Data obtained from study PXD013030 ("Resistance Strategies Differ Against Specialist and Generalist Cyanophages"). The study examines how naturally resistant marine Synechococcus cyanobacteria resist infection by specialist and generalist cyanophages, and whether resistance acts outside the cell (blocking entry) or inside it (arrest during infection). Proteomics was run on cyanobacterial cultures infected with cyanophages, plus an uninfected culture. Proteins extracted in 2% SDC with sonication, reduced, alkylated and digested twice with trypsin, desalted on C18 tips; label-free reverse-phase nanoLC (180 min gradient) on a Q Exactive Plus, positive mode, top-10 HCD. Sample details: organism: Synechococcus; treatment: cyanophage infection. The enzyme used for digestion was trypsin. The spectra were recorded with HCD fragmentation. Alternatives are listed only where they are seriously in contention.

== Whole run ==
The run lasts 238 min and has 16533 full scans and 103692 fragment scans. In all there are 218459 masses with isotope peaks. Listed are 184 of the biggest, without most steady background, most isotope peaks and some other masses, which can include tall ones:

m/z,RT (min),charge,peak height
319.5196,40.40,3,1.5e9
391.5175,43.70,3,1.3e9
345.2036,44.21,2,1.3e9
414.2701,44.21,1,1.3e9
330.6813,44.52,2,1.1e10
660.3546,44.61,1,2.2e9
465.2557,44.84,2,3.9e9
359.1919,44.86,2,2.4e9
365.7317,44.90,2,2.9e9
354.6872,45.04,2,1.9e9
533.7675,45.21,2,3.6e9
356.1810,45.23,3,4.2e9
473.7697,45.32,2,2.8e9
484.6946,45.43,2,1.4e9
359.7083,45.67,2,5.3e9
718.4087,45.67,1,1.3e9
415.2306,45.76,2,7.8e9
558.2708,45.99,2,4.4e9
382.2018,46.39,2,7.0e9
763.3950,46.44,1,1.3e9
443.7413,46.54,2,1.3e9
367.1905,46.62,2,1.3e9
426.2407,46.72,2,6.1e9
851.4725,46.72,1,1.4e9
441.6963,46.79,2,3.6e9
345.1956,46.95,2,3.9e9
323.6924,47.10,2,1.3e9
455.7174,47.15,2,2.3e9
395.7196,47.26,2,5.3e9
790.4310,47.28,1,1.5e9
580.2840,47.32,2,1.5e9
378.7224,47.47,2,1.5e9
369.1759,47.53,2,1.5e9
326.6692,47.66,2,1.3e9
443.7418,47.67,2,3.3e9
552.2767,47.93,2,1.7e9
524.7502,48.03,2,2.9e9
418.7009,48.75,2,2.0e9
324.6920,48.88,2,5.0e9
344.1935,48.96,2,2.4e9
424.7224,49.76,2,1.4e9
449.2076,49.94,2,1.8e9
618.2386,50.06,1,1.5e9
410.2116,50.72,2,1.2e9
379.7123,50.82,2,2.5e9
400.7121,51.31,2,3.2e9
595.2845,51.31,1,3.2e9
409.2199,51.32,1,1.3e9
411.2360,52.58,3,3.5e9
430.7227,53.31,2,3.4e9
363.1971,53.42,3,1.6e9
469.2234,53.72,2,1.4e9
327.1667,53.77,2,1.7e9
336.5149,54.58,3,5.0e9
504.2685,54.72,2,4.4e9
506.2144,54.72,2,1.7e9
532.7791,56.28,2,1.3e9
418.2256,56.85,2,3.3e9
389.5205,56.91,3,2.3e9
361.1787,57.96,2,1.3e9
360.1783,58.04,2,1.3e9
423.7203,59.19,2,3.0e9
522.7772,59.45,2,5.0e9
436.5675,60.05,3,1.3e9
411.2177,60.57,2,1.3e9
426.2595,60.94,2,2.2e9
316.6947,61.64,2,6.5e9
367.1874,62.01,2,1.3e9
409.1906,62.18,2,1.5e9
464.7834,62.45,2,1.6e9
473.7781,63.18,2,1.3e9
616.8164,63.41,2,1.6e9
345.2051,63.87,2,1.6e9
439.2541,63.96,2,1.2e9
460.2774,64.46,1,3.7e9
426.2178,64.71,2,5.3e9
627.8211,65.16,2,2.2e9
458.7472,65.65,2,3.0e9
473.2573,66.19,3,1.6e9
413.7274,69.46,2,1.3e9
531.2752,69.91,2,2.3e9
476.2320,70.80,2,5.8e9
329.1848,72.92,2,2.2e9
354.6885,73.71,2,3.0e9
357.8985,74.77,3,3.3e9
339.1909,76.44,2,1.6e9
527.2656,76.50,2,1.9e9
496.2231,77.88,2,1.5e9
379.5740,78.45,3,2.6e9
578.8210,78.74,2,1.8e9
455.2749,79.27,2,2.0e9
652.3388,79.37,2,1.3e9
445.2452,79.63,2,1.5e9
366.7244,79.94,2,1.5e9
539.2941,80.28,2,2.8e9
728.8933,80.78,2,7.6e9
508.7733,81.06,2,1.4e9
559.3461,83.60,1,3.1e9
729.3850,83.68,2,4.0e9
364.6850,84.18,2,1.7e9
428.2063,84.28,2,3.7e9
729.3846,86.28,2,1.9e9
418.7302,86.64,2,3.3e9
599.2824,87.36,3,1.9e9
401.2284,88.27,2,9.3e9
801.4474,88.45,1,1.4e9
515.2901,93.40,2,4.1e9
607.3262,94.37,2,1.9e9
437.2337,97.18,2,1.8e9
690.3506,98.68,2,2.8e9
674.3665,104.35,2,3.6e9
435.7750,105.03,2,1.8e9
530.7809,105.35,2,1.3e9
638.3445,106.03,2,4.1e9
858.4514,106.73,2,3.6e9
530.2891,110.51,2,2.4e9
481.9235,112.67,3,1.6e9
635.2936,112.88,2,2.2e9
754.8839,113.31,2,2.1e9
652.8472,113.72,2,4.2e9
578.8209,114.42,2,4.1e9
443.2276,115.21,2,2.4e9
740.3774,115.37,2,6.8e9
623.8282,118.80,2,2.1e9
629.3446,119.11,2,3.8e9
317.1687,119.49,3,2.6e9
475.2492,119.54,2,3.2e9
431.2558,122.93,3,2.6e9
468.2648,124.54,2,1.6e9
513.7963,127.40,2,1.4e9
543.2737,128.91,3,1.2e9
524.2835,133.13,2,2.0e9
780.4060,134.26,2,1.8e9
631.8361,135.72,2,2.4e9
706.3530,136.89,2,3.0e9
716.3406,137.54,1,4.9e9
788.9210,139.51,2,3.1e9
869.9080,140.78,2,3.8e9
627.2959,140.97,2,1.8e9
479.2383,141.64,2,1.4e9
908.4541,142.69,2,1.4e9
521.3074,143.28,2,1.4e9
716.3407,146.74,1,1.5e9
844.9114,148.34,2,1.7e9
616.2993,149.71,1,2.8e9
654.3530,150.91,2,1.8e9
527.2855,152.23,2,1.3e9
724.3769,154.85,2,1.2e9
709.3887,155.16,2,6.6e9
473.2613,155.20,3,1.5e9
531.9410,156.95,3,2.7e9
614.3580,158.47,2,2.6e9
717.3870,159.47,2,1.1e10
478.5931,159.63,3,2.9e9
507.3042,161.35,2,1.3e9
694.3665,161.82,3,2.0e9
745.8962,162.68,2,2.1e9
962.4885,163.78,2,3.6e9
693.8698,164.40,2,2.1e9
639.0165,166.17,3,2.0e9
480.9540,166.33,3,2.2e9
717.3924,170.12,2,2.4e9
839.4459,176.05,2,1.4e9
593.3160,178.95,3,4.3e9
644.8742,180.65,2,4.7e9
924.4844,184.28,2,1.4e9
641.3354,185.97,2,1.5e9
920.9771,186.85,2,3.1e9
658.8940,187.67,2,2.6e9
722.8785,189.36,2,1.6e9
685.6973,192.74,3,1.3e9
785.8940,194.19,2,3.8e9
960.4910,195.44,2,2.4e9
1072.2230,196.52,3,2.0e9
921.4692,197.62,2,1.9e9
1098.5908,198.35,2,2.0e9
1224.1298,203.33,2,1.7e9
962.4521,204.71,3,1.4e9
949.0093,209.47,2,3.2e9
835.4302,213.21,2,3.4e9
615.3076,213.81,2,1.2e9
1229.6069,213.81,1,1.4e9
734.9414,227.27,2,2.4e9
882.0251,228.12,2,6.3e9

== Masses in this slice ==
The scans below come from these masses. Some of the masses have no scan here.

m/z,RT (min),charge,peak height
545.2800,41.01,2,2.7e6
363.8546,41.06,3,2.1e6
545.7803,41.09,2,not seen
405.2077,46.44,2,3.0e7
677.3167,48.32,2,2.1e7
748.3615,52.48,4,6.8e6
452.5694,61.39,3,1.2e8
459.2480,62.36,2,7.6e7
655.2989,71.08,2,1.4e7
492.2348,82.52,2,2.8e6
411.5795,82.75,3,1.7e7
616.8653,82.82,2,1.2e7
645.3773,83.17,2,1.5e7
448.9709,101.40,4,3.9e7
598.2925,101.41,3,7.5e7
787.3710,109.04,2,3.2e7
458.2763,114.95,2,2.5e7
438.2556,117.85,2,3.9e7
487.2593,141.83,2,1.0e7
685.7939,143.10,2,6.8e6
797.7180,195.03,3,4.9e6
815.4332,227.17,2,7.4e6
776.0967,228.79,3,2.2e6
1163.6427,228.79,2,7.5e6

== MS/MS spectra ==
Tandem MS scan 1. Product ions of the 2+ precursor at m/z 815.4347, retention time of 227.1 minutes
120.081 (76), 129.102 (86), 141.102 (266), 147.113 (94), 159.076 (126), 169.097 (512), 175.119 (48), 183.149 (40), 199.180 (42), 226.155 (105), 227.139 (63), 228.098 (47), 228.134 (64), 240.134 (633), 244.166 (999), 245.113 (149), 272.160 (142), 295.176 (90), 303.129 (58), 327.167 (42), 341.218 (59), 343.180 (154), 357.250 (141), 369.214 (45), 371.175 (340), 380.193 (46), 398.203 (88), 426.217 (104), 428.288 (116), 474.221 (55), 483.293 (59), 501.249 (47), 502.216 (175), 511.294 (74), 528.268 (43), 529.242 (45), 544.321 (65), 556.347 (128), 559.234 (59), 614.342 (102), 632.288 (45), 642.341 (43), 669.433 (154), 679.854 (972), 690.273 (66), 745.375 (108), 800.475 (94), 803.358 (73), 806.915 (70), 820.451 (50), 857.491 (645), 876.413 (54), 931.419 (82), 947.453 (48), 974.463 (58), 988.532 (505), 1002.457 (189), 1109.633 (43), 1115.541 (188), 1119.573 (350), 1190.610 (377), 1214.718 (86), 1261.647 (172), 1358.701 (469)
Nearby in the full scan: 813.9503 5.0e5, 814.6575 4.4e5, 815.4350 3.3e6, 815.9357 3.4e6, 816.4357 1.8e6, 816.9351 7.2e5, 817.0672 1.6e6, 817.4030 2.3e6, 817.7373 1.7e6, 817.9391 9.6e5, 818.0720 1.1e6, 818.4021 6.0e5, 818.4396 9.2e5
What each peak is: {"147.113": "y1 +K", "244.166": "y2 +P", "357.250": "y3 +L", "428.288": "y4 +A", "556.347": "y5 +Q", "669.433": "y6 +L", "800.475": "y7 +M", "857.491": "y8 +G", "988.532": "y9 +M", "1119.573": "y10 +M", "1190.610": "y11 +A", "1261.647": "y12 +A", "1358.701": "y13 +P", "679.854": "y13 2+", "159.076": "b2 +TG", "272.160": "b3 +I", "369.214": "b4 +P", "129.102": "y1-H2O", "226.155": "y2-H2O", "227.139": "y2-NH3", "341.218": "a4", "806.915": "precursor-NH3 2+", "141.102": "int. PA-CO", "169.097": "int. PA", "240.134": "int. PAA", "371.175": "int. PAAM", "502.216": "int. PAAMM", "559.234": "int. PAAMMG"}
Peptide candidates:
1. TGIPAAMMGMLQALPK [very strong, 99%]

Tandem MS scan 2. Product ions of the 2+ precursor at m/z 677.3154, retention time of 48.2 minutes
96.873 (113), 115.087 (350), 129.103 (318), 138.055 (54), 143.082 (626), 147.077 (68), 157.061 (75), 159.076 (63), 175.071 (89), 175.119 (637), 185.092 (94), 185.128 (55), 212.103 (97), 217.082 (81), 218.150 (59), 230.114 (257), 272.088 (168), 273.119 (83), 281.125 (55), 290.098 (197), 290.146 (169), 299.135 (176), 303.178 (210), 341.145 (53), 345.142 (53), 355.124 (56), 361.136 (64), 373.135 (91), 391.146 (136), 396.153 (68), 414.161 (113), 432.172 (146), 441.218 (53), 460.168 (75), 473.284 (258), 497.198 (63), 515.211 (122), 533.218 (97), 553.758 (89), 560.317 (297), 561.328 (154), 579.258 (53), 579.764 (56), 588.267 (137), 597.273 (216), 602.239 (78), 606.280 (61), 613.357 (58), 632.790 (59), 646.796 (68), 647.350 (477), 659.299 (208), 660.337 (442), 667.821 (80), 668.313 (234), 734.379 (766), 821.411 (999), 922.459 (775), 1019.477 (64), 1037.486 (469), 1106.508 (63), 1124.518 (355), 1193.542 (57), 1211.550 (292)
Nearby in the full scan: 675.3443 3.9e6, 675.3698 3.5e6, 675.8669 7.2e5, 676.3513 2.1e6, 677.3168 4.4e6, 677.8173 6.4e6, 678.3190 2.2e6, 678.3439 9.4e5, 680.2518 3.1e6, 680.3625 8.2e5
What each peak is: {"175.119": "y1 +R", "303.178": "y2 +Q", "473.284": "y4 +GL", "560.317": "y5 +S", "647.350": "y6 +S", "734.379": "y7 +S", "821.411": "y8 +S", "922.459": "y9 +T", "1037.486": "y10 +D", "1124.518": "y11 +S", "1211.550": "y12 +S", "606.280": "y12 2+", "143.082": "b2 +AA", "230.114": "b3 +S", "432.172": "b5 +SD", "533.218": "b6 +T", "1019.477": "y10-H2O", "1106.508": "y11-H2O", "553.758": "y11-H2O 2+", "1193.542": "y12-H2O", "597.273": "y12-H2O 2+", "632.790": "y13-H2O 2+", "212.103": "b3-H2O", "299.135": "b4-H2O", "414.161": "b5-H2O", "515.211": "b6-H2O", "602.239": "b7-H2O", "115.087": "a2", "668.313": "precursor-H2O 2+", "147.077": "int. SS-CO", "157.061": "int. SS-H2O", "159.076": "int. AS", "175.071": "int. SS", "217.082": "int. DT", "272.088": "int. SSD-H2O", "290.098": "int. SSD", "361.136": "int. ASSD", "391.146": "int. SSDT"}
Peptide candidates:
1. AASSDTSSSSGLQR [very strong, 99%]

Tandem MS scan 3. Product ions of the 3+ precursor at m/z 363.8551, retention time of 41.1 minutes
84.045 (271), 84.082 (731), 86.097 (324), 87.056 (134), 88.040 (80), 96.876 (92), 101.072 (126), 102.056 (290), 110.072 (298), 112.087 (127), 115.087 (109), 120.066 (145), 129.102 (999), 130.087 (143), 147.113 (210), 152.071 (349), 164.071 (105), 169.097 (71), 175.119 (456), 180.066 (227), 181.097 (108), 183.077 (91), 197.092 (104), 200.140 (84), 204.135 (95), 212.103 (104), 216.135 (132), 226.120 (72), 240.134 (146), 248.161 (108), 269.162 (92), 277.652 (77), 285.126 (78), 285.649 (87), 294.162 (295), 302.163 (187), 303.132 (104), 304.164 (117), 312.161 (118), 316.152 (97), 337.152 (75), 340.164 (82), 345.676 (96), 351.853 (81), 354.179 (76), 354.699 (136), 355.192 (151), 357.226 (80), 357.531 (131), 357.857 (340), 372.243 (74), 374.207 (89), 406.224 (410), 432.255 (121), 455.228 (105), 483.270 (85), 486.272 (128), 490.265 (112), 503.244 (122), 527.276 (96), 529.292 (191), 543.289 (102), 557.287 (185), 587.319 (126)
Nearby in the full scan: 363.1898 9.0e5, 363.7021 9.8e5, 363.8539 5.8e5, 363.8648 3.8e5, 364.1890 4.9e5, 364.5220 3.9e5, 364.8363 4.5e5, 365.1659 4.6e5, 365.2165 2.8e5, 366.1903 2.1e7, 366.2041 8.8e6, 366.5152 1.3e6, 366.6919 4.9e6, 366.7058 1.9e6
What each peak is: {"120.066": "y1 +T", "248.161": "y2 +K", "490.265": "y4 +NQ", "587.319": "y5 +P", "294.162": "y5 2+", "216.135": "b2 +SK", "374.207": "b4 +AS", "503.244": "b5 +E", "102.056": "y1-H2O", "285.649": "y5-NH3 2+", "269.162": "b3-H2O", "357.857": "precursor-H2O 3+", "84.045": "E-H2O immonium", "84.082": "K-NH3 immonium", "87.056": "N immonium", "101.072": "Q immonium"}
Peptide candidates:
1. SKASEPNQKT [very strong, 99%]

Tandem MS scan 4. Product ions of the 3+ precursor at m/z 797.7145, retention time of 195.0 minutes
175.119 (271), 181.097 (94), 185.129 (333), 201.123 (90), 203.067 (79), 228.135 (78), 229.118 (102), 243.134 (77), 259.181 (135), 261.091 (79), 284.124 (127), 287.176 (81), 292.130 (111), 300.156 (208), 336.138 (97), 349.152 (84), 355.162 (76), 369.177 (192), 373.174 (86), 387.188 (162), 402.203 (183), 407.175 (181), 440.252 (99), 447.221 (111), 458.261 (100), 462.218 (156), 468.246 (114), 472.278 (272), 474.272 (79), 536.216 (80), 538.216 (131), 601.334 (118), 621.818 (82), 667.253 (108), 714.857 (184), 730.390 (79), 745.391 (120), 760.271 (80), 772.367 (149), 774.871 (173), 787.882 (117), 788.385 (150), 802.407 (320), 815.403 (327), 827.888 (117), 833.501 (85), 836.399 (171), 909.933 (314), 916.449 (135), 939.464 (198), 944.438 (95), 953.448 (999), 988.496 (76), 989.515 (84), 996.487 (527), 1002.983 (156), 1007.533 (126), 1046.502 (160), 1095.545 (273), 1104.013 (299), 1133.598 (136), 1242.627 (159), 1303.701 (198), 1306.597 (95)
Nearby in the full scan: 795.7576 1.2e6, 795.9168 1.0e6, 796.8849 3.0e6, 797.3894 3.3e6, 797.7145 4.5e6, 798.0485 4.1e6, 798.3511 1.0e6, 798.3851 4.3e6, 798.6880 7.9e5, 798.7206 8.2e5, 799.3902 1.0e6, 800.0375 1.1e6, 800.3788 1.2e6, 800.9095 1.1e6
What each peak is: {"175.119": "y1 +R", "601.334": "y5", "745.391": "y7 +GS", "802.407": "y8 +G", "939.464": "y9 +H", "996.487": "y10 +G", "1242.627": "y12 +FV", "621.818": "y12 2+", "714.857": "y13 2+ +W", "772.367": "y14 2+ +D", "836.399": "y15 2+ +Q", "909.933": "y16 2+ +F", "953.448": "y17 2+ +S", "1002.983": "y18 2+ +V", "1046.502": "y19 2+ +S", "1104.013": "y20 2+ +D", "185.129": "b2 +AL", "300.156": "b3 +D", "387.188": "b4 +S", "944.438": "b18 2+", "827.888": "y15-NH3 2+", "369.177": "b4-H2O", "468.246": "b5-H2O", "201.123": "int. SI", "203.067": "int. DS", "229.118": "int. LD"}
Peptide candidates:
1. ALDSVSFQDWFVGHGGSPESIR [strong, 90%]

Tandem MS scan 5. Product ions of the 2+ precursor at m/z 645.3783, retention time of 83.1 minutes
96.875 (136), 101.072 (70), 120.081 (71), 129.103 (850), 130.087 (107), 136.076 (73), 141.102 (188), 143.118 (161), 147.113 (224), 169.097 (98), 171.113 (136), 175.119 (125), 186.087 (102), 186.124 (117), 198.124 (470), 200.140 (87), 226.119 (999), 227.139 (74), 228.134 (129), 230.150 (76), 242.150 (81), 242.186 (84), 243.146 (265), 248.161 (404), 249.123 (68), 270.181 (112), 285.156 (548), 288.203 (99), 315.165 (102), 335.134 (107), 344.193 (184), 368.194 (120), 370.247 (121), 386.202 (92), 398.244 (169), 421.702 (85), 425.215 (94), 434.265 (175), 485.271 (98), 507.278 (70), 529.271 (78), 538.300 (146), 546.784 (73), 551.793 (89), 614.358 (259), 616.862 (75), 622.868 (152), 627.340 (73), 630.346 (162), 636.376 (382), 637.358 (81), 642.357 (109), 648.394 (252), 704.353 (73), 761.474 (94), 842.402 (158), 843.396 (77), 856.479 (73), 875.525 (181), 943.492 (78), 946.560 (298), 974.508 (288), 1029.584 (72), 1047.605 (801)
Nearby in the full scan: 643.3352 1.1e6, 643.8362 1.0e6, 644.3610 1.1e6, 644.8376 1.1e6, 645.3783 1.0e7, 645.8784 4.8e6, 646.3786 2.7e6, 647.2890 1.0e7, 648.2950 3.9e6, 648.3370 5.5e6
What each peak is: {"147.113": "y1 +K", "248.161": "y2 +T", "434.265": "y4 +SV", "648.394": "y6 +TL", "761.474": "y7 +I", "875.525": "y8 +N", "946.560": "y9 +A", "1047.605": "y10 +T", "616.862": "y11 2+ +K(cam)", "243.146": "b2 +GK(cam)", "344.193": "b3 +T", "529.271": "b5 +AN", "642.357": "b6 +I", "856.479": "b8 +TL", "129.103": "y1-H2O", "130.087": "y1-NH3", "230.150": "y2-H2O", "1029.584": "y10-H2O", "226.119": "b2-NH3", "614.358": "a6", "636.376": "precursor-H2O 2+", "186.087": "int. AN", "200.140": "int. NI-CO", "228.134": "int. NI"}
Peptide candidates:
1. GK(cam)TANITLSVTK [weak, 60%]
2. (cam)-GKTANITLSVTK [very weak, 15%]
3. other [very weak, 25%]
Positional isomers that this scan does not fully resolve.

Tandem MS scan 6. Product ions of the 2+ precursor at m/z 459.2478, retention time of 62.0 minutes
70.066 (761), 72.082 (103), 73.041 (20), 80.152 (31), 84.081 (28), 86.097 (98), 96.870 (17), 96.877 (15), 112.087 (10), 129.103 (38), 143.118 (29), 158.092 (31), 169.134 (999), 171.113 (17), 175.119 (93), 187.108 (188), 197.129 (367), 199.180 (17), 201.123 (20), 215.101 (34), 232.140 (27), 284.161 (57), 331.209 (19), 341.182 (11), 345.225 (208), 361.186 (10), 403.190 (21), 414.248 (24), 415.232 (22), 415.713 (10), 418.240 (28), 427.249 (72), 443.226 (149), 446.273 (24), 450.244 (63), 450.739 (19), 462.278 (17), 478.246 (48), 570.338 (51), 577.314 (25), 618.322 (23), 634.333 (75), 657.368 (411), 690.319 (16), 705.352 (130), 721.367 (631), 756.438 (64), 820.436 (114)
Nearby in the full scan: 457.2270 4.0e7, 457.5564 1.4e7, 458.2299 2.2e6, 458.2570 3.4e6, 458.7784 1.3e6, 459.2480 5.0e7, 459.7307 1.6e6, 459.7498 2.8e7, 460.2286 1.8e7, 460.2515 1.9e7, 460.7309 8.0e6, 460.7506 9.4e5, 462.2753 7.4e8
What each peak is: {"175.119": "y1 +R", "232.140": "y2 +G", "331.209": "y3 +V", "478.246": "y4 +M(ox)", "577.314": "y5 +V", "634.333": "y6 +G", "721.367": "y7 +S", "361.186": "y7 2+", "820.436": "y8 +V", "197.129": "b2 +PV", "284.161": "b3 +S", "341.182": "b4 +G", "158.092": "y1-NH3", "414.248": "y4-CH4SO", "570.338": "y6-CH4SO", "657.368": "y7-CH4SO", "756.438": "y8-CH4SO", "169.134": "a2", "427.249": "precursor-CH4SO 2+", "450.244": "precursor-H2O 2+", "450.739": "precursor-NH3 2+", "187.108": "int. VS", "70.066": "P immonium", "72.082": "V immonium", "112.087": "R-NH3 immonium"}
Peptide candidates:
1. PVSGVM(ox)VGR [very strong, 99%]

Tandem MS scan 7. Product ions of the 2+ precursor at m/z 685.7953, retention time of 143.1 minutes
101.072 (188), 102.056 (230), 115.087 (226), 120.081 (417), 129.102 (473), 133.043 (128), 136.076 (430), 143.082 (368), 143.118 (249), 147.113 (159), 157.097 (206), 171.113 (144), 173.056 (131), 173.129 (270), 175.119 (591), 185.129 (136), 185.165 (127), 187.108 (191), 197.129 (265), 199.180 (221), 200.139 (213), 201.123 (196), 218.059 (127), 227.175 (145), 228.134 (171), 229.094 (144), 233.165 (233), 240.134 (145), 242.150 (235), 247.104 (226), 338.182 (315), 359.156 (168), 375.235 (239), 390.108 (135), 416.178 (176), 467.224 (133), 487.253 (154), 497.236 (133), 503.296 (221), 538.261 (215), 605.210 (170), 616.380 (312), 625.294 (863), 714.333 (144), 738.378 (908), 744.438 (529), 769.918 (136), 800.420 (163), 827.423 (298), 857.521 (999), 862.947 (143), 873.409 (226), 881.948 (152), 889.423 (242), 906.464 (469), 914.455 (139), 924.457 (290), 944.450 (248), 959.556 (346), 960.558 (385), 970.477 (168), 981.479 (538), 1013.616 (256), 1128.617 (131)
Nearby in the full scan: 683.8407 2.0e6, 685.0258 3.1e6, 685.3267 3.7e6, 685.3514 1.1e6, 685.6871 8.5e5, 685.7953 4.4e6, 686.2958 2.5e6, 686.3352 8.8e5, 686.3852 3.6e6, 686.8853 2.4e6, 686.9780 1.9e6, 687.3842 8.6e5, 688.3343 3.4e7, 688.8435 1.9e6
What each peak is: {"175.119": "y1 +R", "338.182": "y2 +Y", "467.224": "y3 +E", "538.261": "y4 +A", "625.294": "y5 +S", "738.378": "y6 +L", "924.457": "y7 +W", "981.479": "y8 +G", "173.056": "b2 +GN(deam)", "390.108": "b4 +GC(cam)", "102.056": "E immonium", "133.043": "C(cam) immonium", "136.076": "Y immonium"}
Peptide candidates:
1. GN(deam)GC(cam)GWLSAEYR [very strong, 98%]

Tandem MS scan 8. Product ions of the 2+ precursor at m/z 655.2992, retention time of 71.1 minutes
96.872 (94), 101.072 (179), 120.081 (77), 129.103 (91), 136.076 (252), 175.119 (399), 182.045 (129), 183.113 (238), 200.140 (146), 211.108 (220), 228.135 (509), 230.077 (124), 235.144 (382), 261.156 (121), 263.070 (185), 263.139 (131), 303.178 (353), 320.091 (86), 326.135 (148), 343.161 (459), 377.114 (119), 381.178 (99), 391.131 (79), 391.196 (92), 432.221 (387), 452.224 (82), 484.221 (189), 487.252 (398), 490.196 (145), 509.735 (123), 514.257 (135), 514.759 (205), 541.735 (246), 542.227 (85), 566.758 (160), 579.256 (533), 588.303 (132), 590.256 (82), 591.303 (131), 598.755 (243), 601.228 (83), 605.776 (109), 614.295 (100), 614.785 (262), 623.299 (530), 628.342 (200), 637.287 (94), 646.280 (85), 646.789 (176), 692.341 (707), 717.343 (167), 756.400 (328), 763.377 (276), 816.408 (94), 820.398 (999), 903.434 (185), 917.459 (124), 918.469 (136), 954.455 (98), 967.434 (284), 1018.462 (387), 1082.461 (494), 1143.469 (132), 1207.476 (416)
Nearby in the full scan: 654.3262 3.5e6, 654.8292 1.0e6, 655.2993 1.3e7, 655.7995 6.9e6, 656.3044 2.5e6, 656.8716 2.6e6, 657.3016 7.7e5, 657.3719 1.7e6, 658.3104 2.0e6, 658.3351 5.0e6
What each peak is: {"175.119": "y1 +R", "303.178": "y2 +Q", "432.221": "y3 +E", "579.256": "y4 +M(ox)", "692.341": "y5 +L", "763.377": "y6 +A", "820.398": "y7 +G", "967.434": "y8 +M(ox)", "484.221": "y8 2+", "1082.461": "y9 +D", "541.735": "y9 2+", "598.755": "y10 2+ +N", "228.135": "b2 +LN", "343.161": "b3 +D", "490.196": "b4 +M(ox)", "628.342": "y5-CH4SO", "756.400": "y7-CH4SO", "903.434": "y8-CH4SO", "452.224": "y8-CH4SO 2+", "1018.462": "y9-CH4SO", "509.735": "y9-CH4SO 2+", "566.758": "y10-CH4SO 2+", "211.108": "b2-NH3", "326.135": "b3-NH3", "601.228": "b6-NH3", "200.140": "a2", "623.299": "precursor-CH4SO 2+", "646.789": "precursor-NH3 2+", "230.077": "int. ND", "263.070": "int. DM(ox)", "320.091": "int. DM(ox)G", "377.114": "int. NDM(ox)", "391.131": "int. DM(ox)GA", "101.072": "Q immonium"}
Peptide candidates:
1. LNDM(ox)GALM(ox)EQR [very strong, 99%]

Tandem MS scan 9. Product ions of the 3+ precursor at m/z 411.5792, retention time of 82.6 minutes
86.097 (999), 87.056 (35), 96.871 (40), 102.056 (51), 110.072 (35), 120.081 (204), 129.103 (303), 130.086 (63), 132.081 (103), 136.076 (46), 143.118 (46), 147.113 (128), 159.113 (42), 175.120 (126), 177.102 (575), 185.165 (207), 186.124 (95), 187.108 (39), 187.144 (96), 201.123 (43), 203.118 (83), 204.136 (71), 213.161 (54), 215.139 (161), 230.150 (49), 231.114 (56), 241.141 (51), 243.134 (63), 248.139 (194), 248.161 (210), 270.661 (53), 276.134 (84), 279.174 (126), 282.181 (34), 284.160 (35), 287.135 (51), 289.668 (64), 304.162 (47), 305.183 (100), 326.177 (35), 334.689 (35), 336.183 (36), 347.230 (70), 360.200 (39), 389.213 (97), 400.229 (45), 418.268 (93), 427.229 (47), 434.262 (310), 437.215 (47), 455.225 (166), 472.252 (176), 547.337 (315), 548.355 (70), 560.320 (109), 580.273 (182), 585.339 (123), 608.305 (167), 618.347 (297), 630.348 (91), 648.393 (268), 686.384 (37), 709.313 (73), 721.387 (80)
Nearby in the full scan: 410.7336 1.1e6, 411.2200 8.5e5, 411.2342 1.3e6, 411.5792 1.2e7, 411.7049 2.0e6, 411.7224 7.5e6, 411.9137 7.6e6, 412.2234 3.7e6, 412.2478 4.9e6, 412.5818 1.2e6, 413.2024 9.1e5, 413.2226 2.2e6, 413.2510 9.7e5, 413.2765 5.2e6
What each peak is: {"147.113": "y1 +K", "248.161": "y2 +T", "347.230": "y3 +V", "434.262": "y4 +S", "648.393": "y6 +TL", "186.124": "b2 +GK", "472.252": "b5 +TAN", "585.339": "b6 +I", "686.384": "b7 +T", "129.103": "y1-H2O", "130.086": "y1-NH3", "230.150": "y2-H2O", "455.225": "b5-NH3", "334.689": "b7-H2O 2+", "287.135": "int. TAN", "86.097": "L/I immonium", "87.056": "N immonium"}
Peptide candidates:
1. GKTANITLSVTK [very strong, 99%]

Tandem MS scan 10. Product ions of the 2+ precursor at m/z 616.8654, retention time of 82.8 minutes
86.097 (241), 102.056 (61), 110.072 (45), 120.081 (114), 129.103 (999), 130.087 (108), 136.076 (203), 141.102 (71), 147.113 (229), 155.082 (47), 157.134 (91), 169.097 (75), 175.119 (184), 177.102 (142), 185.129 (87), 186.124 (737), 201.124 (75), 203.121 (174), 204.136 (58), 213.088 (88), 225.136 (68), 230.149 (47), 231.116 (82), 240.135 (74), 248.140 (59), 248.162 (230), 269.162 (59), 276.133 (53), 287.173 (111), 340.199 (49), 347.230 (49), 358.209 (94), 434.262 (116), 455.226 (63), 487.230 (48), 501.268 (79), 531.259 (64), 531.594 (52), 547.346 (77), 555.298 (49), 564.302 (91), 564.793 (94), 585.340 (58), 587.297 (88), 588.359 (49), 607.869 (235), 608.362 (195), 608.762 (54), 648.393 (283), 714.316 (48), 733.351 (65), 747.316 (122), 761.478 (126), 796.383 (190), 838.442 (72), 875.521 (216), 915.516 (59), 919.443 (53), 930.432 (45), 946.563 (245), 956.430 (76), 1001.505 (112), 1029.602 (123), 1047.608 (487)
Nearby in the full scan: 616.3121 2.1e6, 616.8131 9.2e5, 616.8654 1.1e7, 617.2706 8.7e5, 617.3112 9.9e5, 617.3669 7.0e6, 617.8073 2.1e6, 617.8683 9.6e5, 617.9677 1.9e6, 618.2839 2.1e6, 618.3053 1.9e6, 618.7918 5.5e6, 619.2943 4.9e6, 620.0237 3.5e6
The same neutral mass as scan 9, at another charge and at about the same time. The peaks in common include that scan's b2, b6, y1, y2, y3, y4 and y6.
What each peak is: {"147.113": "y1 +K", "248.162": "y2 +T", "347.230": "y3 +V", "434.262": "y4 +S", "547.346": "y5 +L", "648.393": "y6 +T", "761.478": "y7 +I", "875.521": "y8 +N", "946.563": "y9 +A", "1047.608": "y10 +T", "588.359": "y11 2+ +K", "186.124": "b2 +GK", "287.173": "b3 +T", "358.209": "b4 +A", "585.340": "b6 +NI", "129.103": "y1-H2O", "130.087": "y1-NH3", "230.149": "y2-H2O", "1029.602": "y10-H2O", "169.097": "b2-NH3", "269.162": "b3-H2O", "340.199": "b4-H2O", "455.226": "b5-NH3", "201.124": "int. LS", "86.097": "L/I immonium"}
Peptide candidates:
1. GKTANITLSVTK [very strong, 99%]

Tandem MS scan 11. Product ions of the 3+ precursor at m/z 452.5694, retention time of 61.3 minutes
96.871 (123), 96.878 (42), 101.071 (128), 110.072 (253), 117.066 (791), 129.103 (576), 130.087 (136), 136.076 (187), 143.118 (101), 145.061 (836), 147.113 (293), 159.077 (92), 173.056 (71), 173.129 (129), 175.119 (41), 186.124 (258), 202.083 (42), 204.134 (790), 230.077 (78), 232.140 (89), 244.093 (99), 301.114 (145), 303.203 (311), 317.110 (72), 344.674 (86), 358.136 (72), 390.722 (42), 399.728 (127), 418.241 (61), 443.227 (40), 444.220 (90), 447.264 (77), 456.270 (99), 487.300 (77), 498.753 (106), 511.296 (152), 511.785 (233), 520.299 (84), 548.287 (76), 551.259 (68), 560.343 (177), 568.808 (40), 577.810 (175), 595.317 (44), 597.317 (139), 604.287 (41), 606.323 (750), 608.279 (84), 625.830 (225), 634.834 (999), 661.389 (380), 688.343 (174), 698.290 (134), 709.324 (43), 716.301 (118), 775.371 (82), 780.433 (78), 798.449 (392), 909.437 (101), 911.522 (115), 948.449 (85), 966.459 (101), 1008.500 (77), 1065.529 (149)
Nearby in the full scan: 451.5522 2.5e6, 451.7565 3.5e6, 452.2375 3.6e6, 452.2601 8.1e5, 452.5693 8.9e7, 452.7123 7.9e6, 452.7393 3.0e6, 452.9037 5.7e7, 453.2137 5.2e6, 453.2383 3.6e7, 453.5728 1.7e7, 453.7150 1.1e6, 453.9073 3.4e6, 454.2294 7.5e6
What each peak is: none made
Peptide candidates: no confident match

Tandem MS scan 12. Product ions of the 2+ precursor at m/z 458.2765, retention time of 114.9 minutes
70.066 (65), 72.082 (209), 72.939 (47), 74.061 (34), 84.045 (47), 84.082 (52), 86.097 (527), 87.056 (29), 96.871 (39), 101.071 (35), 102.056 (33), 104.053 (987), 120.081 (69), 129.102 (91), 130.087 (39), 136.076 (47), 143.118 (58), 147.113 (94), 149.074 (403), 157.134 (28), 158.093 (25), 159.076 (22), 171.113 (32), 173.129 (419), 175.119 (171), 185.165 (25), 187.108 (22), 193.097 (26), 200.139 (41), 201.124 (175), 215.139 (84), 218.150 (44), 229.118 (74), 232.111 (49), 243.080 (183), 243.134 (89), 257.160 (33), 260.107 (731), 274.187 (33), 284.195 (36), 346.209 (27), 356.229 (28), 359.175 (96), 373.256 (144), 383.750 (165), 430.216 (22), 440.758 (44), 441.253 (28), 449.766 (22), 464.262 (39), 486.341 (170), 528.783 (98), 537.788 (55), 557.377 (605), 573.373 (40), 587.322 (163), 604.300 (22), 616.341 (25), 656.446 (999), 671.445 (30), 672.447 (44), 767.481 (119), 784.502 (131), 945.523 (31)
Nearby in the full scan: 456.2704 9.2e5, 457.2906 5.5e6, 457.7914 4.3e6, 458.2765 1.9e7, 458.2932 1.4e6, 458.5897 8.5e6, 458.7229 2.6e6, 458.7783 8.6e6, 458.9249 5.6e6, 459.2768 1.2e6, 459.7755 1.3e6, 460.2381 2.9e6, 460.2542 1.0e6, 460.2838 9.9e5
What each peak is: {"175.119": "y1 +R", "274.187": "y2 +V", "373.256": "y3 +V", "486.341": "y4 +I", "557.377": "y5 +A", "656.446": "y6 +V", "784.502": "y7 +Q", "260.107": "b2 +MQ", "359.175": "b3 +V", "430.216": "b4 +A", "158.093": "y1-NH3", "257.160": "y2-NH3", "356.229": "y3-NH3", "767.481": "y7-NH3", "243.080": "b2-NH3", "232.111": "a2", "449.766": "precursor-NH3 2+", "143.118": "int. VA-CO", "171.113": "int. VA", "284.195": "int. VAI", "72.082": "V immonium", "84.045": "Q-NH3 immonium", "86.097": "L/I immonium", "101.071": "Q immonium", "104.053": "M immonium"}
Peptide candidates:
1. MQVAIVVR [very strong, 99%]

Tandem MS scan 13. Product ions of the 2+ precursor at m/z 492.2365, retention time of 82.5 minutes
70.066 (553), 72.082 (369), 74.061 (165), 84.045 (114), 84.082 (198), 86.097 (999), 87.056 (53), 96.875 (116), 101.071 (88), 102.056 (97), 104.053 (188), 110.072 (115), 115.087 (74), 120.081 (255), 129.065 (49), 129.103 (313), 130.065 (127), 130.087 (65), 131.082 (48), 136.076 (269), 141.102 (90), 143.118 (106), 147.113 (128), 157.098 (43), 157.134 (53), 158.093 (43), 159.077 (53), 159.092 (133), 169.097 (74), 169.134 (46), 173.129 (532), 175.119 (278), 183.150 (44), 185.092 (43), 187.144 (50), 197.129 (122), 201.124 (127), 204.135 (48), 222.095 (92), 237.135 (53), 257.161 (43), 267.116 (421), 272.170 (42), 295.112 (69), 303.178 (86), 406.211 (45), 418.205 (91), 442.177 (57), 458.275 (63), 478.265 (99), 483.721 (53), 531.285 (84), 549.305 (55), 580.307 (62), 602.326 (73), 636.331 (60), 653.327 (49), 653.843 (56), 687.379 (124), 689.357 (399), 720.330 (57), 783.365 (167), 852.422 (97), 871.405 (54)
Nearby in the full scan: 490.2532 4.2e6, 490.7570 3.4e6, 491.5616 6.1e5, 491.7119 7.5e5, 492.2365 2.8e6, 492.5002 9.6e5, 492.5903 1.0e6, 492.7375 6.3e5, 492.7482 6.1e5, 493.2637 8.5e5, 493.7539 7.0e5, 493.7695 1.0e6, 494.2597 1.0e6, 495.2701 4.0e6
What each peak is: {"175.119": "y1 +R", "303.178": "y3 +AG", "418.205": "y4 +D", "531.285": "y5 +I", "602.326": "y6 +A", "689.357": "y7 +S", "852.422": "y8 +Y", "295.112": "b2 +MY", "158.093": "y1-NH3", "267.116": "a2", "483.721": "precursor-NH3 2+", "86.097": "L/I immonium", "104.053": "M immonium", "136.076": "Y immonium"}
Peptide candidates:
1. MYSAIDAGR [very strong, 99%]

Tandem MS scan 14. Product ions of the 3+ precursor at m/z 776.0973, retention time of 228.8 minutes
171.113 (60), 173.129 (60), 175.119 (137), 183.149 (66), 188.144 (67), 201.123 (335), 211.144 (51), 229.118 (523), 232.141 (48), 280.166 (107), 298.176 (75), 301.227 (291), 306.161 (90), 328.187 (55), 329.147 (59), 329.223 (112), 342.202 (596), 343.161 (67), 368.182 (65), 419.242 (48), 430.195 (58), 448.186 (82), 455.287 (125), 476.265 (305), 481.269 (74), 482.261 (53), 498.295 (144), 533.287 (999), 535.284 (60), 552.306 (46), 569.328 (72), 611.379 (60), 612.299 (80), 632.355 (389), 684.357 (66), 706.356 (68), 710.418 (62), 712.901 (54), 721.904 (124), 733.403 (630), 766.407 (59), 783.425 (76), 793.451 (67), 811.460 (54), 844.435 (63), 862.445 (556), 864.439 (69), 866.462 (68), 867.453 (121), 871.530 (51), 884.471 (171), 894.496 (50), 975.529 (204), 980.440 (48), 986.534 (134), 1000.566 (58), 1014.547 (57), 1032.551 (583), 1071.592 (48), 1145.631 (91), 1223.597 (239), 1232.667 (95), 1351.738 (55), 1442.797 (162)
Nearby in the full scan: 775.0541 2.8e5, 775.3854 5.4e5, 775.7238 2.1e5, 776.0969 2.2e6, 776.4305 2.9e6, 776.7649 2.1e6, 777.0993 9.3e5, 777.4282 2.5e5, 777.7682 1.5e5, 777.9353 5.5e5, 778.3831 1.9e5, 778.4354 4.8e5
What each peak is: {"175.119": "y1 +R", "306.161": "y2 +M", "419.242": "y3 +L", "476.265": "y4 +G", "533.287": "y5 +G", "632.355": "y6 +V", "733.403": "y7 +T", "862.445": "y8 +E", "975.529": "y9 +L", "1032.551": "y10 +G", "1145.631": "y11 +L", "1232.667": "y12 +S", "1442.797": "y14 +PL", "721.904": "y14 2+", "229.118": "b2 +DL", "342.202": "b3 +L", "455.287": "b4 +L", "569.328": "b5 +N", "684.357": "b6 +D", "783.425": "b7 +V", "884.471": "b8 +T", "1351.738": "b13", "844.435": "y8-H2O", "1014.547": "y10-H2O", "712.901": "y14-H2O 2+", "552.306": "b5-NH3", "866.462": "b8-H2O", "867.453": "b8-NH3", "201.123": "a2", "171.113": "int. LG", "183.149": "int. PL-CO", "211.144": "int. PL", "280.166": "int. VTP-H2O", "298.176": "int. VTP", "329.147": "int. NDV", "343.161": "int. LND", "430.195": "int. NDVT"}
Peptide candidates:
1. DLLLNDVTPLSLGLETVGGLMR [very strong, 99%]

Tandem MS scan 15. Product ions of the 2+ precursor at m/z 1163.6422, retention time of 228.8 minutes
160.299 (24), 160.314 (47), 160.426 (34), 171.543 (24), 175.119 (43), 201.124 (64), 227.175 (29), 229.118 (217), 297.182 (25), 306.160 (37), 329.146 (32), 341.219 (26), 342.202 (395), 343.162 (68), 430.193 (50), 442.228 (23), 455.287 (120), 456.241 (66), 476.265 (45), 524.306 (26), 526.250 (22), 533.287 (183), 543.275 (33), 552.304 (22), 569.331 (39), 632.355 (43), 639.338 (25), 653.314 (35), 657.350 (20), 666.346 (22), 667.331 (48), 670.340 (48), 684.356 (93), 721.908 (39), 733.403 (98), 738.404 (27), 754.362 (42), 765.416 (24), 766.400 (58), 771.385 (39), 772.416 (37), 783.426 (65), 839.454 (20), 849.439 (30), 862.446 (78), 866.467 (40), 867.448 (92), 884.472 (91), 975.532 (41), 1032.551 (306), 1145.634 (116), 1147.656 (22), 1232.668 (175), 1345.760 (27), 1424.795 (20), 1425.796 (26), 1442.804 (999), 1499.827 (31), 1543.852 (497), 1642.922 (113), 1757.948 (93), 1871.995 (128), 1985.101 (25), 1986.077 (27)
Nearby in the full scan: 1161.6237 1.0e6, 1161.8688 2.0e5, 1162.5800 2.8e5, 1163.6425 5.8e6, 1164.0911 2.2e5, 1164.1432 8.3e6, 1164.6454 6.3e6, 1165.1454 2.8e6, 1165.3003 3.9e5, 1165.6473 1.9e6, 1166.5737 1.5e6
The same neutral mass as scan 14, in a different charge state and at about the same time. Recurring here: that scan's y7, y8, y9, y10, y11, y12, y14 and y14 2+.
What each peak is: {"175.119": "y1 +R", "306.160": "y2 +M", "476.265": "y4 +GL", "533.287": "y5 +G", "632.355": "y6 +V", "733.403": "y7 +T", "862.446": "y8 +E", "975.532": "y9 +L", "1032.551": "y10 +G", "1145.634": "y11 +L", "1232.668": "y12 +S", "1345.760": "y13 +L", "1442.804": "y14 +P", "721.908": "y14 2+", "1543.852": "y15 +T", "1642.922": "y16 +V", "1757.948": "y17 +D", "1871.995": "y18 +N", "229.118": "b2 +DL", "342.202": "b3 +L", "455.287": "b4 +L", "569.331": "b5 +N", "684.356": "b6 +D", "783.426": "b7 +V", "884.472": "b8 +T", "1424.795": "y14-H2O", "552.304": "b5-NH3", "666.346": "b6-H2O", "667.331": "b6-NH3", "765.416": "b7-H2O", "766.400": "b7-NH3", "866.467": "b8-H2O", "867.448": "b8-NH3", "201.124": "a2", "227.175": "int. LL", "329.146": "int. NDV", "341.219": "int. LLN", "343.162": "int. LND", "430.193": "int. NDVT", "442.228": "int. LNDV", "1425.796": "y14-H2O M+1"}
Peptide candidates:
1. DLLLNDVTPLSLGLETVGGLMR [very strong, 99%]

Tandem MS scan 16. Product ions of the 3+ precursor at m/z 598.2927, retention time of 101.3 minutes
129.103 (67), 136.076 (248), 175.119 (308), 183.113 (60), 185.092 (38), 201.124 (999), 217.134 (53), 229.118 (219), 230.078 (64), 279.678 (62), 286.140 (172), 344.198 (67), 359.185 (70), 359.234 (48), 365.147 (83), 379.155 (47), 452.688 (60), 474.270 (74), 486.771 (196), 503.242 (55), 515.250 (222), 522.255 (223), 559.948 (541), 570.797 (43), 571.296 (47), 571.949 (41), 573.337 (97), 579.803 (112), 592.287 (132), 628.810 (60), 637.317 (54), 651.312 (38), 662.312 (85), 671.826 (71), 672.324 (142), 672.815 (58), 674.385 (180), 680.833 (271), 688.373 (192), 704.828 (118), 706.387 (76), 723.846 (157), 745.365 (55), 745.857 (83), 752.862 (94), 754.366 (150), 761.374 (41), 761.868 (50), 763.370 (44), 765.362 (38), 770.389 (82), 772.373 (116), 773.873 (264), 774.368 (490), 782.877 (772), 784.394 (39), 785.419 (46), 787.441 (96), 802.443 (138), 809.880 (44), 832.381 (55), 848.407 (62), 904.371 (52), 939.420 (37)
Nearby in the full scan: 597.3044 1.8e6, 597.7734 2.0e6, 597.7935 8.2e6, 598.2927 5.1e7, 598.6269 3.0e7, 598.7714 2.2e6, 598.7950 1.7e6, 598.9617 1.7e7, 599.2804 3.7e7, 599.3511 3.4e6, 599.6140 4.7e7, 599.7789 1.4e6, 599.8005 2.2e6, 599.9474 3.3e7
What each peak is: {"175.119": "y1 +R", "279.678": "y4 2+ +NIR", "344.198": "y5 2+ +E", "486.771": "y7 2+ +RE", "579.803": "y9 2+ +AD", "637.317": "y10 2+ +D", "680.833": "y11 2+ +S", "754.366": "y12 2+ +F", "782.877": "y13 2+ +G", "522.255": "y13 3+", "559.948": "y14 3+ +L", "229.118": "b2 +DL", "286.140": "b3 +G", "809.880": "b14 2+", "570.797": "y9-H2O 2+", "571.296": "y9-NH3 2+", "628.810": "y10-NH3 2+", "671.826": "y11-H2O 2+", "672.324": "y11-NH3 2+", "745.365": "y12-H2O 2+", "745.857": "y12-NH3 2+", "773.873": "y13-H2O 2+", "774.368": "y13-NH3 2+", "201.124": "a2", "592.287": "precursor-H2O 3+"}
Peptide candidates:
1. DLGFSDADREENIRR [very strong, 99%]

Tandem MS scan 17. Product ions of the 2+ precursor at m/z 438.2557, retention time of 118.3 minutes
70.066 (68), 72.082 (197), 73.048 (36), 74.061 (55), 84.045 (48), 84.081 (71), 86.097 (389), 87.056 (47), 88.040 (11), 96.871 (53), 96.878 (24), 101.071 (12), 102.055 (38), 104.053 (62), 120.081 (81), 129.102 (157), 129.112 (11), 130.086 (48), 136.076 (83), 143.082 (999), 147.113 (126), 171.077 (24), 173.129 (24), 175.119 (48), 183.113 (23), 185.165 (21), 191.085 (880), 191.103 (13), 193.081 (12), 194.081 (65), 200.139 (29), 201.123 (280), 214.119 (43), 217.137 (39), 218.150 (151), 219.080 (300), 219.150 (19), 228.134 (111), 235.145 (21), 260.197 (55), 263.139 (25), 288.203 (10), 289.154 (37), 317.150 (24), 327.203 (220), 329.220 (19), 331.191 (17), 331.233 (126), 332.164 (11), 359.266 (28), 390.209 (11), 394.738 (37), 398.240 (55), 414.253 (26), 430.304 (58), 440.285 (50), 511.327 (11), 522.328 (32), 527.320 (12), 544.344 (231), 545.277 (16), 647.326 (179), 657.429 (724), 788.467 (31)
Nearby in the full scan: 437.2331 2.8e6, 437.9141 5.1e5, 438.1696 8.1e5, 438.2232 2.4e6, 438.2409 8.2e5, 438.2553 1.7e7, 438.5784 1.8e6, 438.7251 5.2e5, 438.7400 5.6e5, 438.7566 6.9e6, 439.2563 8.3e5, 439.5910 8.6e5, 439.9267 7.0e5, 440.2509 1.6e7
What each peak is: {"147.113": "y1 +K", "218.150": "y2 +A", "331.233": "y3 +I", "430.304": "y4 +V", "544.344": "y5 +N", "657.429": "y6 +L", "329.220": "y6 2+", "788.467": "y7 +M", "394.738": "y7 2+", "219.080": "b2 +SM", "332.164": "b3 +L", "545.277": "b5 +NV", "129.102": "y1-H2O", "130.086": "y1-NH3", "200.139": "y2-H2O", "201.123": "y2-NH3", "527.320": "y5-NH3", "191.085": "a2", "214.119": "int. NV", "228.134": "int. LN", "327.203": "int. LNV", "398.240": "int. NVIA", "440.285": "int. LNVI", "72.082": "V immonium", "84.081": "K-NH3 immonium", "86.097": "L/I immonium", "87.056": "N immonium", "104.053": "M immonium"}
Peptide candidates:
1. SMLNVIAK [very strong, 99%]

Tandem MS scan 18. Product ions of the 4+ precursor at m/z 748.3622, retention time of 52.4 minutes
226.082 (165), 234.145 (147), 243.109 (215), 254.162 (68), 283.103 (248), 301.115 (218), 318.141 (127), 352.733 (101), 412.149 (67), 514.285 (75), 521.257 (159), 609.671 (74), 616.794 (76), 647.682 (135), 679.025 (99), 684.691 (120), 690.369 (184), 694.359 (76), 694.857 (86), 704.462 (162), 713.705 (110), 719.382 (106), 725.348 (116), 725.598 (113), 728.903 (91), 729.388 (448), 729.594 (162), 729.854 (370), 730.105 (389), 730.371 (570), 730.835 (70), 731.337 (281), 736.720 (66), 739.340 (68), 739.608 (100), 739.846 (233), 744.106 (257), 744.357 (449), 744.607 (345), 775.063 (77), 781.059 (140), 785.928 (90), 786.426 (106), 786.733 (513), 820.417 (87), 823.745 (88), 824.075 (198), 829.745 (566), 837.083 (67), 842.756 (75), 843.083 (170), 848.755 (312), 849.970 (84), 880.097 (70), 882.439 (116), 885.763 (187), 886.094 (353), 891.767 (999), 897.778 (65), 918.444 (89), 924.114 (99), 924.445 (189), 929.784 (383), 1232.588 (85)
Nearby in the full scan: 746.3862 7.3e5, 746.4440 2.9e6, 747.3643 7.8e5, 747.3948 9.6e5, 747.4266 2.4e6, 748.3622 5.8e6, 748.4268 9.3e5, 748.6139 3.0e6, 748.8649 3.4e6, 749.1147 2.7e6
What each peak is: {"318.141": "y3 +NQG", "254.162": "b2 +RP", "704.462": "b6", "352.733": "b6 2+", "728.903": "b13 2+", "785.928": "b14 2+ +N", "849.970": "b15 2+ +K", "609.671": "b16 3+ +Q", "647.682": "b17 3+ +N", "690.369": "b18 3+ +Q", "719.382": "b19 3+ +S", "786.733": "b21 3+ +SD", "829.745": "b22 3+ +E", "848.755": "b23 3+ +G", "891.767": "b24 3+ +E", "929.784": "b25 3+ +N", "301.115": "y3-NH3", "744.106": "precursor-NH3 4+", "744.357": "precursor-NH3 4+ M+1", "744.607": "precursor-NH3 4+ M+2", "786.426": "b14 2+ M+1"}
Peptide candidates:
1. RPKPPKPPVNSEENKQNQSSDEGENQG [very strong, 99%]

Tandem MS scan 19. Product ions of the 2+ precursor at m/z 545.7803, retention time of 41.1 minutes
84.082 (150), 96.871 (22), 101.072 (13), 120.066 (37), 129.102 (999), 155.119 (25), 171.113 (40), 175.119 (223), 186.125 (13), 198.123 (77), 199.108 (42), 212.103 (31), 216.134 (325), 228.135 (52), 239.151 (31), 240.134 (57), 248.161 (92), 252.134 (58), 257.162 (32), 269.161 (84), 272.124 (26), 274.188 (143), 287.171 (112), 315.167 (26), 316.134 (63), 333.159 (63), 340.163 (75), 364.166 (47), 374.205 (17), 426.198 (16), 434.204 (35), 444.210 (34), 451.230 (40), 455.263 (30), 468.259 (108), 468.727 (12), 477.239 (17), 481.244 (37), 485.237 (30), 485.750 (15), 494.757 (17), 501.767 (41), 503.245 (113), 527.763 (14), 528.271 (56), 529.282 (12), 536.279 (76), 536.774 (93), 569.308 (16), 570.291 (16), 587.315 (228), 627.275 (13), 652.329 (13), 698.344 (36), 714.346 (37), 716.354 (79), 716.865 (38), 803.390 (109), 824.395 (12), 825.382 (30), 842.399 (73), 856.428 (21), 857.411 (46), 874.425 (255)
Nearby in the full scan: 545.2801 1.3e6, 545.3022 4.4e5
What each peak is: {"120.066": "y1 +T", "248.161": "y2 +K", "587.315": "y5 +PNQ", "716.354": "y6 +E", "803.390": "y7 +S", "874.425": "y8 +A", "501.767": "y9 2+ +K", "216.134": "b2 +SK", "287.171": "b3 +A", "374.205": "b4 +S", "503.245": "b5 +E", "714.346": "b7 +PN", "842.399": "b8 +Q", "485.750": "b9 2+ +K", "569.308": "y5-H2O", "570.291": "y5-NH3", "698.344": "y6-H2O", "857.411": "y8-NH3", "198.123": "b2-H2O", "199.108": "b2-NH3", "269.161": "b3-H2O", "485.237": "b5-H2O", "824.395": "b8-H2O", "825.382": "b8-NH3", "477.239": "b9-NH3 2+", "536.279": "precursor-H2O 2+", "536.774": "precursor-NH3 2+", "212.103": "int. PN", "257.162": "int. QK", "340.163": "int. PNQ", "468.259": "int. PNQK", "84.082": "K-NH3 immonium", "101.072": "Q immonium"}
Peptide candidates:
1. SKASEPNQKT isolated at M+1 [very strong, 99%]

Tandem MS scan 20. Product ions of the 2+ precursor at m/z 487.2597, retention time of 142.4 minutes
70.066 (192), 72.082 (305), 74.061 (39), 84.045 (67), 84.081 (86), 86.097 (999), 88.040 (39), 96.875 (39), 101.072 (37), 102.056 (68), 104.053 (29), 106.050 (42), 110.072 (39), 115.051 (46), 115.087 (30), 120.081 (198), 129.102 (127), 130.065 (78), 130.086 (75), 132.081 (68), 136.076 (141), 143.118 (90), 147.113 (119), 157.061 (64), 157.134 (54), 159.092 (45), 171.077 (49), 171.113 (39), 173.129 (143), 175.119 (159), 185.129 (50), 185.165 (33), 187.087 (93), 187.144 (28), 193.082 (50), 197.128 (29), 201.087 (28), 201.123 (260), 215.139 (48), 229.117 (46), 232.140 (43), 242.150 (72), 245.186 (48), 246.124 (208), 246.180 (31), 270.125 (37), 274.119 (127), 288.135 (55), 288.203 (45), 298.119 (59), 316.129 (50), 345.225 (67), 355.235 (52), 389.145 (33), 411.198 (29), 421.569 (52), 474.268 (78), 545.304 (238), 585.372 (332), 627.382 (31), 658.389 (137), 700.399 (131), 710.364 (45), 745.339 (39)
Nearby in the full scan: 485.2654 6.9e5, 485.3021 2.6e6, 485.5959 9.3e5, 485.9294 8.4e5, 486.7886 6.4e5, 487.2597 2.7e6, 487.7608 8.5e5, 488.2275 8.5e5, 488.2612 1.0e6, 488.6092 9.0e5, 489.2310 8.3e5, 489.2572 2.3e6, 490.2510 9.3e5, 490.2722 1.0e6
What each peak is: {"175.119": "y1 +R", "232.140": "y2 +G", "345.225": "y3 +L", "474.268": "y4 +E", "545.304": "y5 +A", "658.389": "y6 +I", "316.129": "b2 +EW", "298.119": "b2-H2O", "411.198": "b3-H2O", "102.056": "a1", "288.135": "a2", "84.045": "E-H2O immonium", "86.097": "L/I immonium", "159.092": "W immonium"}
Peptide candidates:
1. EWIAELGR [very strong, 99%]

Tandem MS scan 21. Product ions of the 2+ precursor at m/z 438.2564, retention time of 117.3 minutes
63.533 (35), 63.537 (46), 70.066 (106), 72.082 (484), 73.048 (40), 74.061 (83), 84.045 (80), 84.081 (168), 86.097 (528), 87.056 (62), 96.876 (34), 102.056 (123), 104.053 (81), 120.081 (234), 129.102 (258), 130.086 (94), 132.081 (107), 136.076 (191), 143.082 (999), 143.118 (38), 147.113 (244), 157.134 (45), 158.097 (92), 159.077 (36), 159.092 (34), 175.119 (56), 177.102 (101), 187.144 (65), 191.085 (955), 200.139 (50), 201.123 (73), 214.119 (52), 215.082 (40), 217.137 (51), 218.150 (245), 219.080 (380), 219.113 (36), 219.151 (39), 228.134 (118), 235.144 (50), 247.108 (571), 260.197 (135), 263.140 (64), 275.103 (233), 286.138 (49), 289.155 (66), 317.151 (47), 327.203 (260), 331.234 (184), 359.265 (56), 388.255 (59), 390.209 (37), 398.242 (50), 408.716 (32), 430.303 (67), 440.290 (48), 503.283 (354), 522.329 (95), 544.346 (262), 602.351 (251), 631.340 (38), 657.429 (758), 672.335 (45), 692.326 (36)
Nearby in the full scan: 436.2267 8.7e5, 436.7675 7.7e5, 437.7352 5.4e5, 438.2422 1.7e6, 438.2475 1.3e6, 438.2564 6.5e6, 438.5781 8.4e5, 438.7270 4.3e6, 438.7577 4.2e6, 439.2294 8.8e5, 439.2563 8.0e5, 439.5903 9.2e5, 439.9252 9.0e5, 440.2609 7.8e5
Same precursor as scan 17. Recurring here: scan 17's b2, y1, y2, y3, y4, y5 and y6.
What each peak is: {"147.113": "y1 +K", "218.150": "y2 +A", "331.234": "y3 +I", "430.303": "y4 +V", "544.346": "y5 +N", "657.429": "y6 +L", "219.080": "b2 +SM", "129.102": "y1-H2O", "130.086": "y1-NH3", "200.139": "y2-H2O", "201.123": "y2-NH3", "191.085": "a2", "214.119": "int. NV", "228.134": "int. LN", "327.203": "int. LNV", "398.242": "int. NVIA", "440.290": "int. LNVI", "72.082": "V immonium", "84.081": "K-NH3 immonium", "86.097": "L/I immonium", "87.056": "N immonium", "104.053": "M immonium", "219.151": "y2 M+1"}
Peptide candidates:
1. SMLNVIAK [very strong, 99%]

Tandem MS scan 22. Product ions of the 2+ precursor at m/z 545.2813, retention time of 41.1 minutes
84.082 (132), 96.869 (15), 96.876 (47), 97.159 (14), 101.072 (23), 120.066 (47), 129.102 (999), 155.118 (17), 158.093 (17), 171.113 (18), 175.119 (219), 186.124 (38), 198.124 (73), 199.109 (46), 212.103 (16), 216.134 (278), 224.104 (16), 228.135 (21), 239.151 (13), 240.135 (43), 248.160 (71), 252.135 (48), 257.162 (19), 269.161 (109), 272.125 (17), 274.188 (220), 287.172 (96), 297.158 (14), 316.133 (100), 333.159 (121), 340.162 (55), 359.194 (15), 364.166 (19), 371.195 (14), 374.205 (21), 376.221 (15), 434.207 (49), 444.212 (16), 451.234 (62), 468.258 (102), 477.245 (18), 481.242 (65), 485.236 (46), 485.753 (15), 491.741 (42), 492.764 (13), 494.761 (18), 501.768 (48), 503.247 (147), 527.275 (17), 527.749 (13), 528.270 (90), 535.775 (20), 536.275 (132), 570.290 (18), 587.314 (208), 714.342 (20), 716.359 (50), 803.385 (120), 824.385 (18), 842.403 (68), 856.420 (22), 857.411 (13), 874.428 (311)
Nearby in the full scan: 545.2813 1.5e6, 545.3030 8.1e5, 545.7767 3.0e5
The same neutral mass as scan 3, at another charge and at about the same time. The peaks in common include that scan's b2, b4, b5, y1, y2 and y5.
What each peak is: {"120.066": "y1 +T", "248.160": "y2 +K", "376.221": "y3 +Q", "587.314": "y5 +PN", "716.359": "y6 +E", "803.385": "y7 +S", "874.428": "y8 +A", "501.768": "y9 2+ +K", "216.134": "b2 +SK", "287.172": "b3 +A", "374.205": "b4 +S", "503.247": "b5 +E", "714.342": "b7 +PN", "842.403": "b8 +Q", "485.753": "b9 2+ +K", "359.194": "y3-NH3", "570.290": "y5-NH3", "856.420": "y8-H2O", "492.764": "y9-H2O 2+", "198.124": "b2-H2O", "199.109": "b2-NH3", "269.161": "b3-H2O", "485.236": "b5-H2O", "824.385": "b8-H2O", "536.275": "precursor-H2O 2+", "212.103": "int. PN", "257.162": "int. QK", "340.162": "int. PNQ", "468.258": "int. PNQK", "84.082": "K-NH3 immonium", "101.072": "Q immonium"}
Peptide candidates:
1. SKASEPNQKT [very strong, 99%]

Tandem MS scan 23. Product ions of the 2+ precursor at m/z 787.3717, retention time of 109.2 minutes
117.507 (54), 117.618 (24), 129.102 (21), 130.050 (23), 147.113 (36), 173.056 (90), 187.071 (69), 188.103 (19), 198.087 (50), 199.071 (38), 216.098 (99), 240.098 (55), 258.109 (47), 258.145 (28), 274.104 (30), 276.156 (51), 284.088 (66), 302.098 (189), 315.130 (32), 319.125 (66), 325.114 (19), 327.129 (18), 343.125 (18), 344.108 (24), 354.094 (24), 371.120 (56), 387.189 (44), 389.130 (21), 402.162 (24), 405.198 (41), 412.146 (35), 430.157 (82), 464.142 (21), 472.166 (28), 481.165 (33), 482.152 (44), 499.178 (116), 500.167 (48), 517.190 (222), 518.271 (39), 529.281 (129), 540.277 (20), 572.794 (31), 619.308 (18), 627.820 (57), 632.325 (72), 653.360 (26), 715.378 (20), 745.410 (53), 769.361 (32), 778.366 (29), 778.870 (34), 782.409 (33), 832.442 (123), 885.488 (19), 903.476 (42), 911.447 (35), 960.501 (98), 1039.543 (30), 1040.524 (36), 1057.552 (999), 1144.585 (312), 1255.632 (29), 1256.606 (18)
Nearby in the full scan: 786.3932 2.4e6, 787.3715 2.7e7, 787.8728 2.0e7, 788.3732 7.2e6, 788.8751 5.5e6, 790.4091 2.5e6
What each peak is: {"147.113": "y1 +K", "276.156": "y2 +E", "405.198": "y3 +E", "632.325": "y5 +NL", "745.410": "y6 +L", "832.442": "y7 +S", "903.476": "y8 +A", "960.501": "y9 +G", "1057.552": "y10 +P", "529.281": "y10 2+", "1144.585": "y11 +S", "572.794": "y11 2+", "173.056": "b2 +DG", "302.098": "b3 +E", "430.157": "b4 +Q", "517.190": "b5 +S", "129.102": "y1-H2O", "258.145": "y2-H2O", "387.189": "y3-H2O", "1039.543": "y10-H2O", "1040.524": "y10-NH3", "627.820": "y12-H2O 2+", "284.088": "b3-H2O", "412.146": "b4-H2O", "499.178": "b5-H2O", "500.167": "b5-NH3", "274.104": "a3", "402.162": "a4", "778.366": "precursor-H2O 2+", "187.071": "int. GE", "188.103": "int. QS-CO", "198.087": "int. QS-H2O", "216.098": "int. QS", "240.098": "int. EQ-H2O", "258.109": "int. EQ", "315.130": "int. GEQ", "540.277": "int. PGASLN", "778.870": "precursor-H2O 2+ M+1"}
Peptide candidates:
1. DGEQSPGASLNLEEK [very strong, 99%]

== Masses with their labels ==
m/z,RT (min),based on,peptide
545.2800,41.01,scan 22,SKASEPNQKT
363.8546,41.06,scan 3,SKASEPNQKT
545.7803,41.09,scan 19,SKASEPNQKT isolated at M+1
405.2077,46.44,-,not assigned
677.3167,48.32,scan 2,AASSDTSSSSGLQR
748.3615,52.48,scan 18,RPKPPKPPVNSEENKQNQSSDEGENQG
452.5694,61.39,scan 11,not assigned
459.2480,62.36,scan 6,PVSGVM(ox)VGR
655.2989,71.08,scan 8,LNDM(ox)GALM(ox)EQR
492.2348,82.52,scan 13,MYSAIDAGR
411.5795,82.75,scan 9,GKTANITLSVTK
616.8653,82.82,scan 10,GKTANITLSVTK
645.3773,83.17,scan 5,GK(cam)TANITLSVTK (uncertain)
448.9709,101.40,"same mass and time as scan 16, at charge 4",DLGFSDADREENIRR
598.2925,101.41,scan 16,DLGFSDADREENIRR
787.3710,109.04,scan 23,DGEQSPGASLNLEEK
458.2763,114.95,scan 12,MQVAIVVR
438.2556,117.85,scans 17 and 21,SMLNVIAK
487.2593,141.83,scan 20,EWIAELGR
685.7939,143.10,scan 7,GN(deam)GC(cam)GWLSAEYR
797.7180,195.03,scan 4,ALDSVSFQDWFVGHGGSPESIR
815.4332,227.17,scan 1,TGIPAAMMGMLQALPK
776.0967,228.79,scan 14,DLLLNDVTPLSLGLETVGGLMR
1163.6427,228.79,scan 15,DLLLNDVTPLSLGLETVGGLMR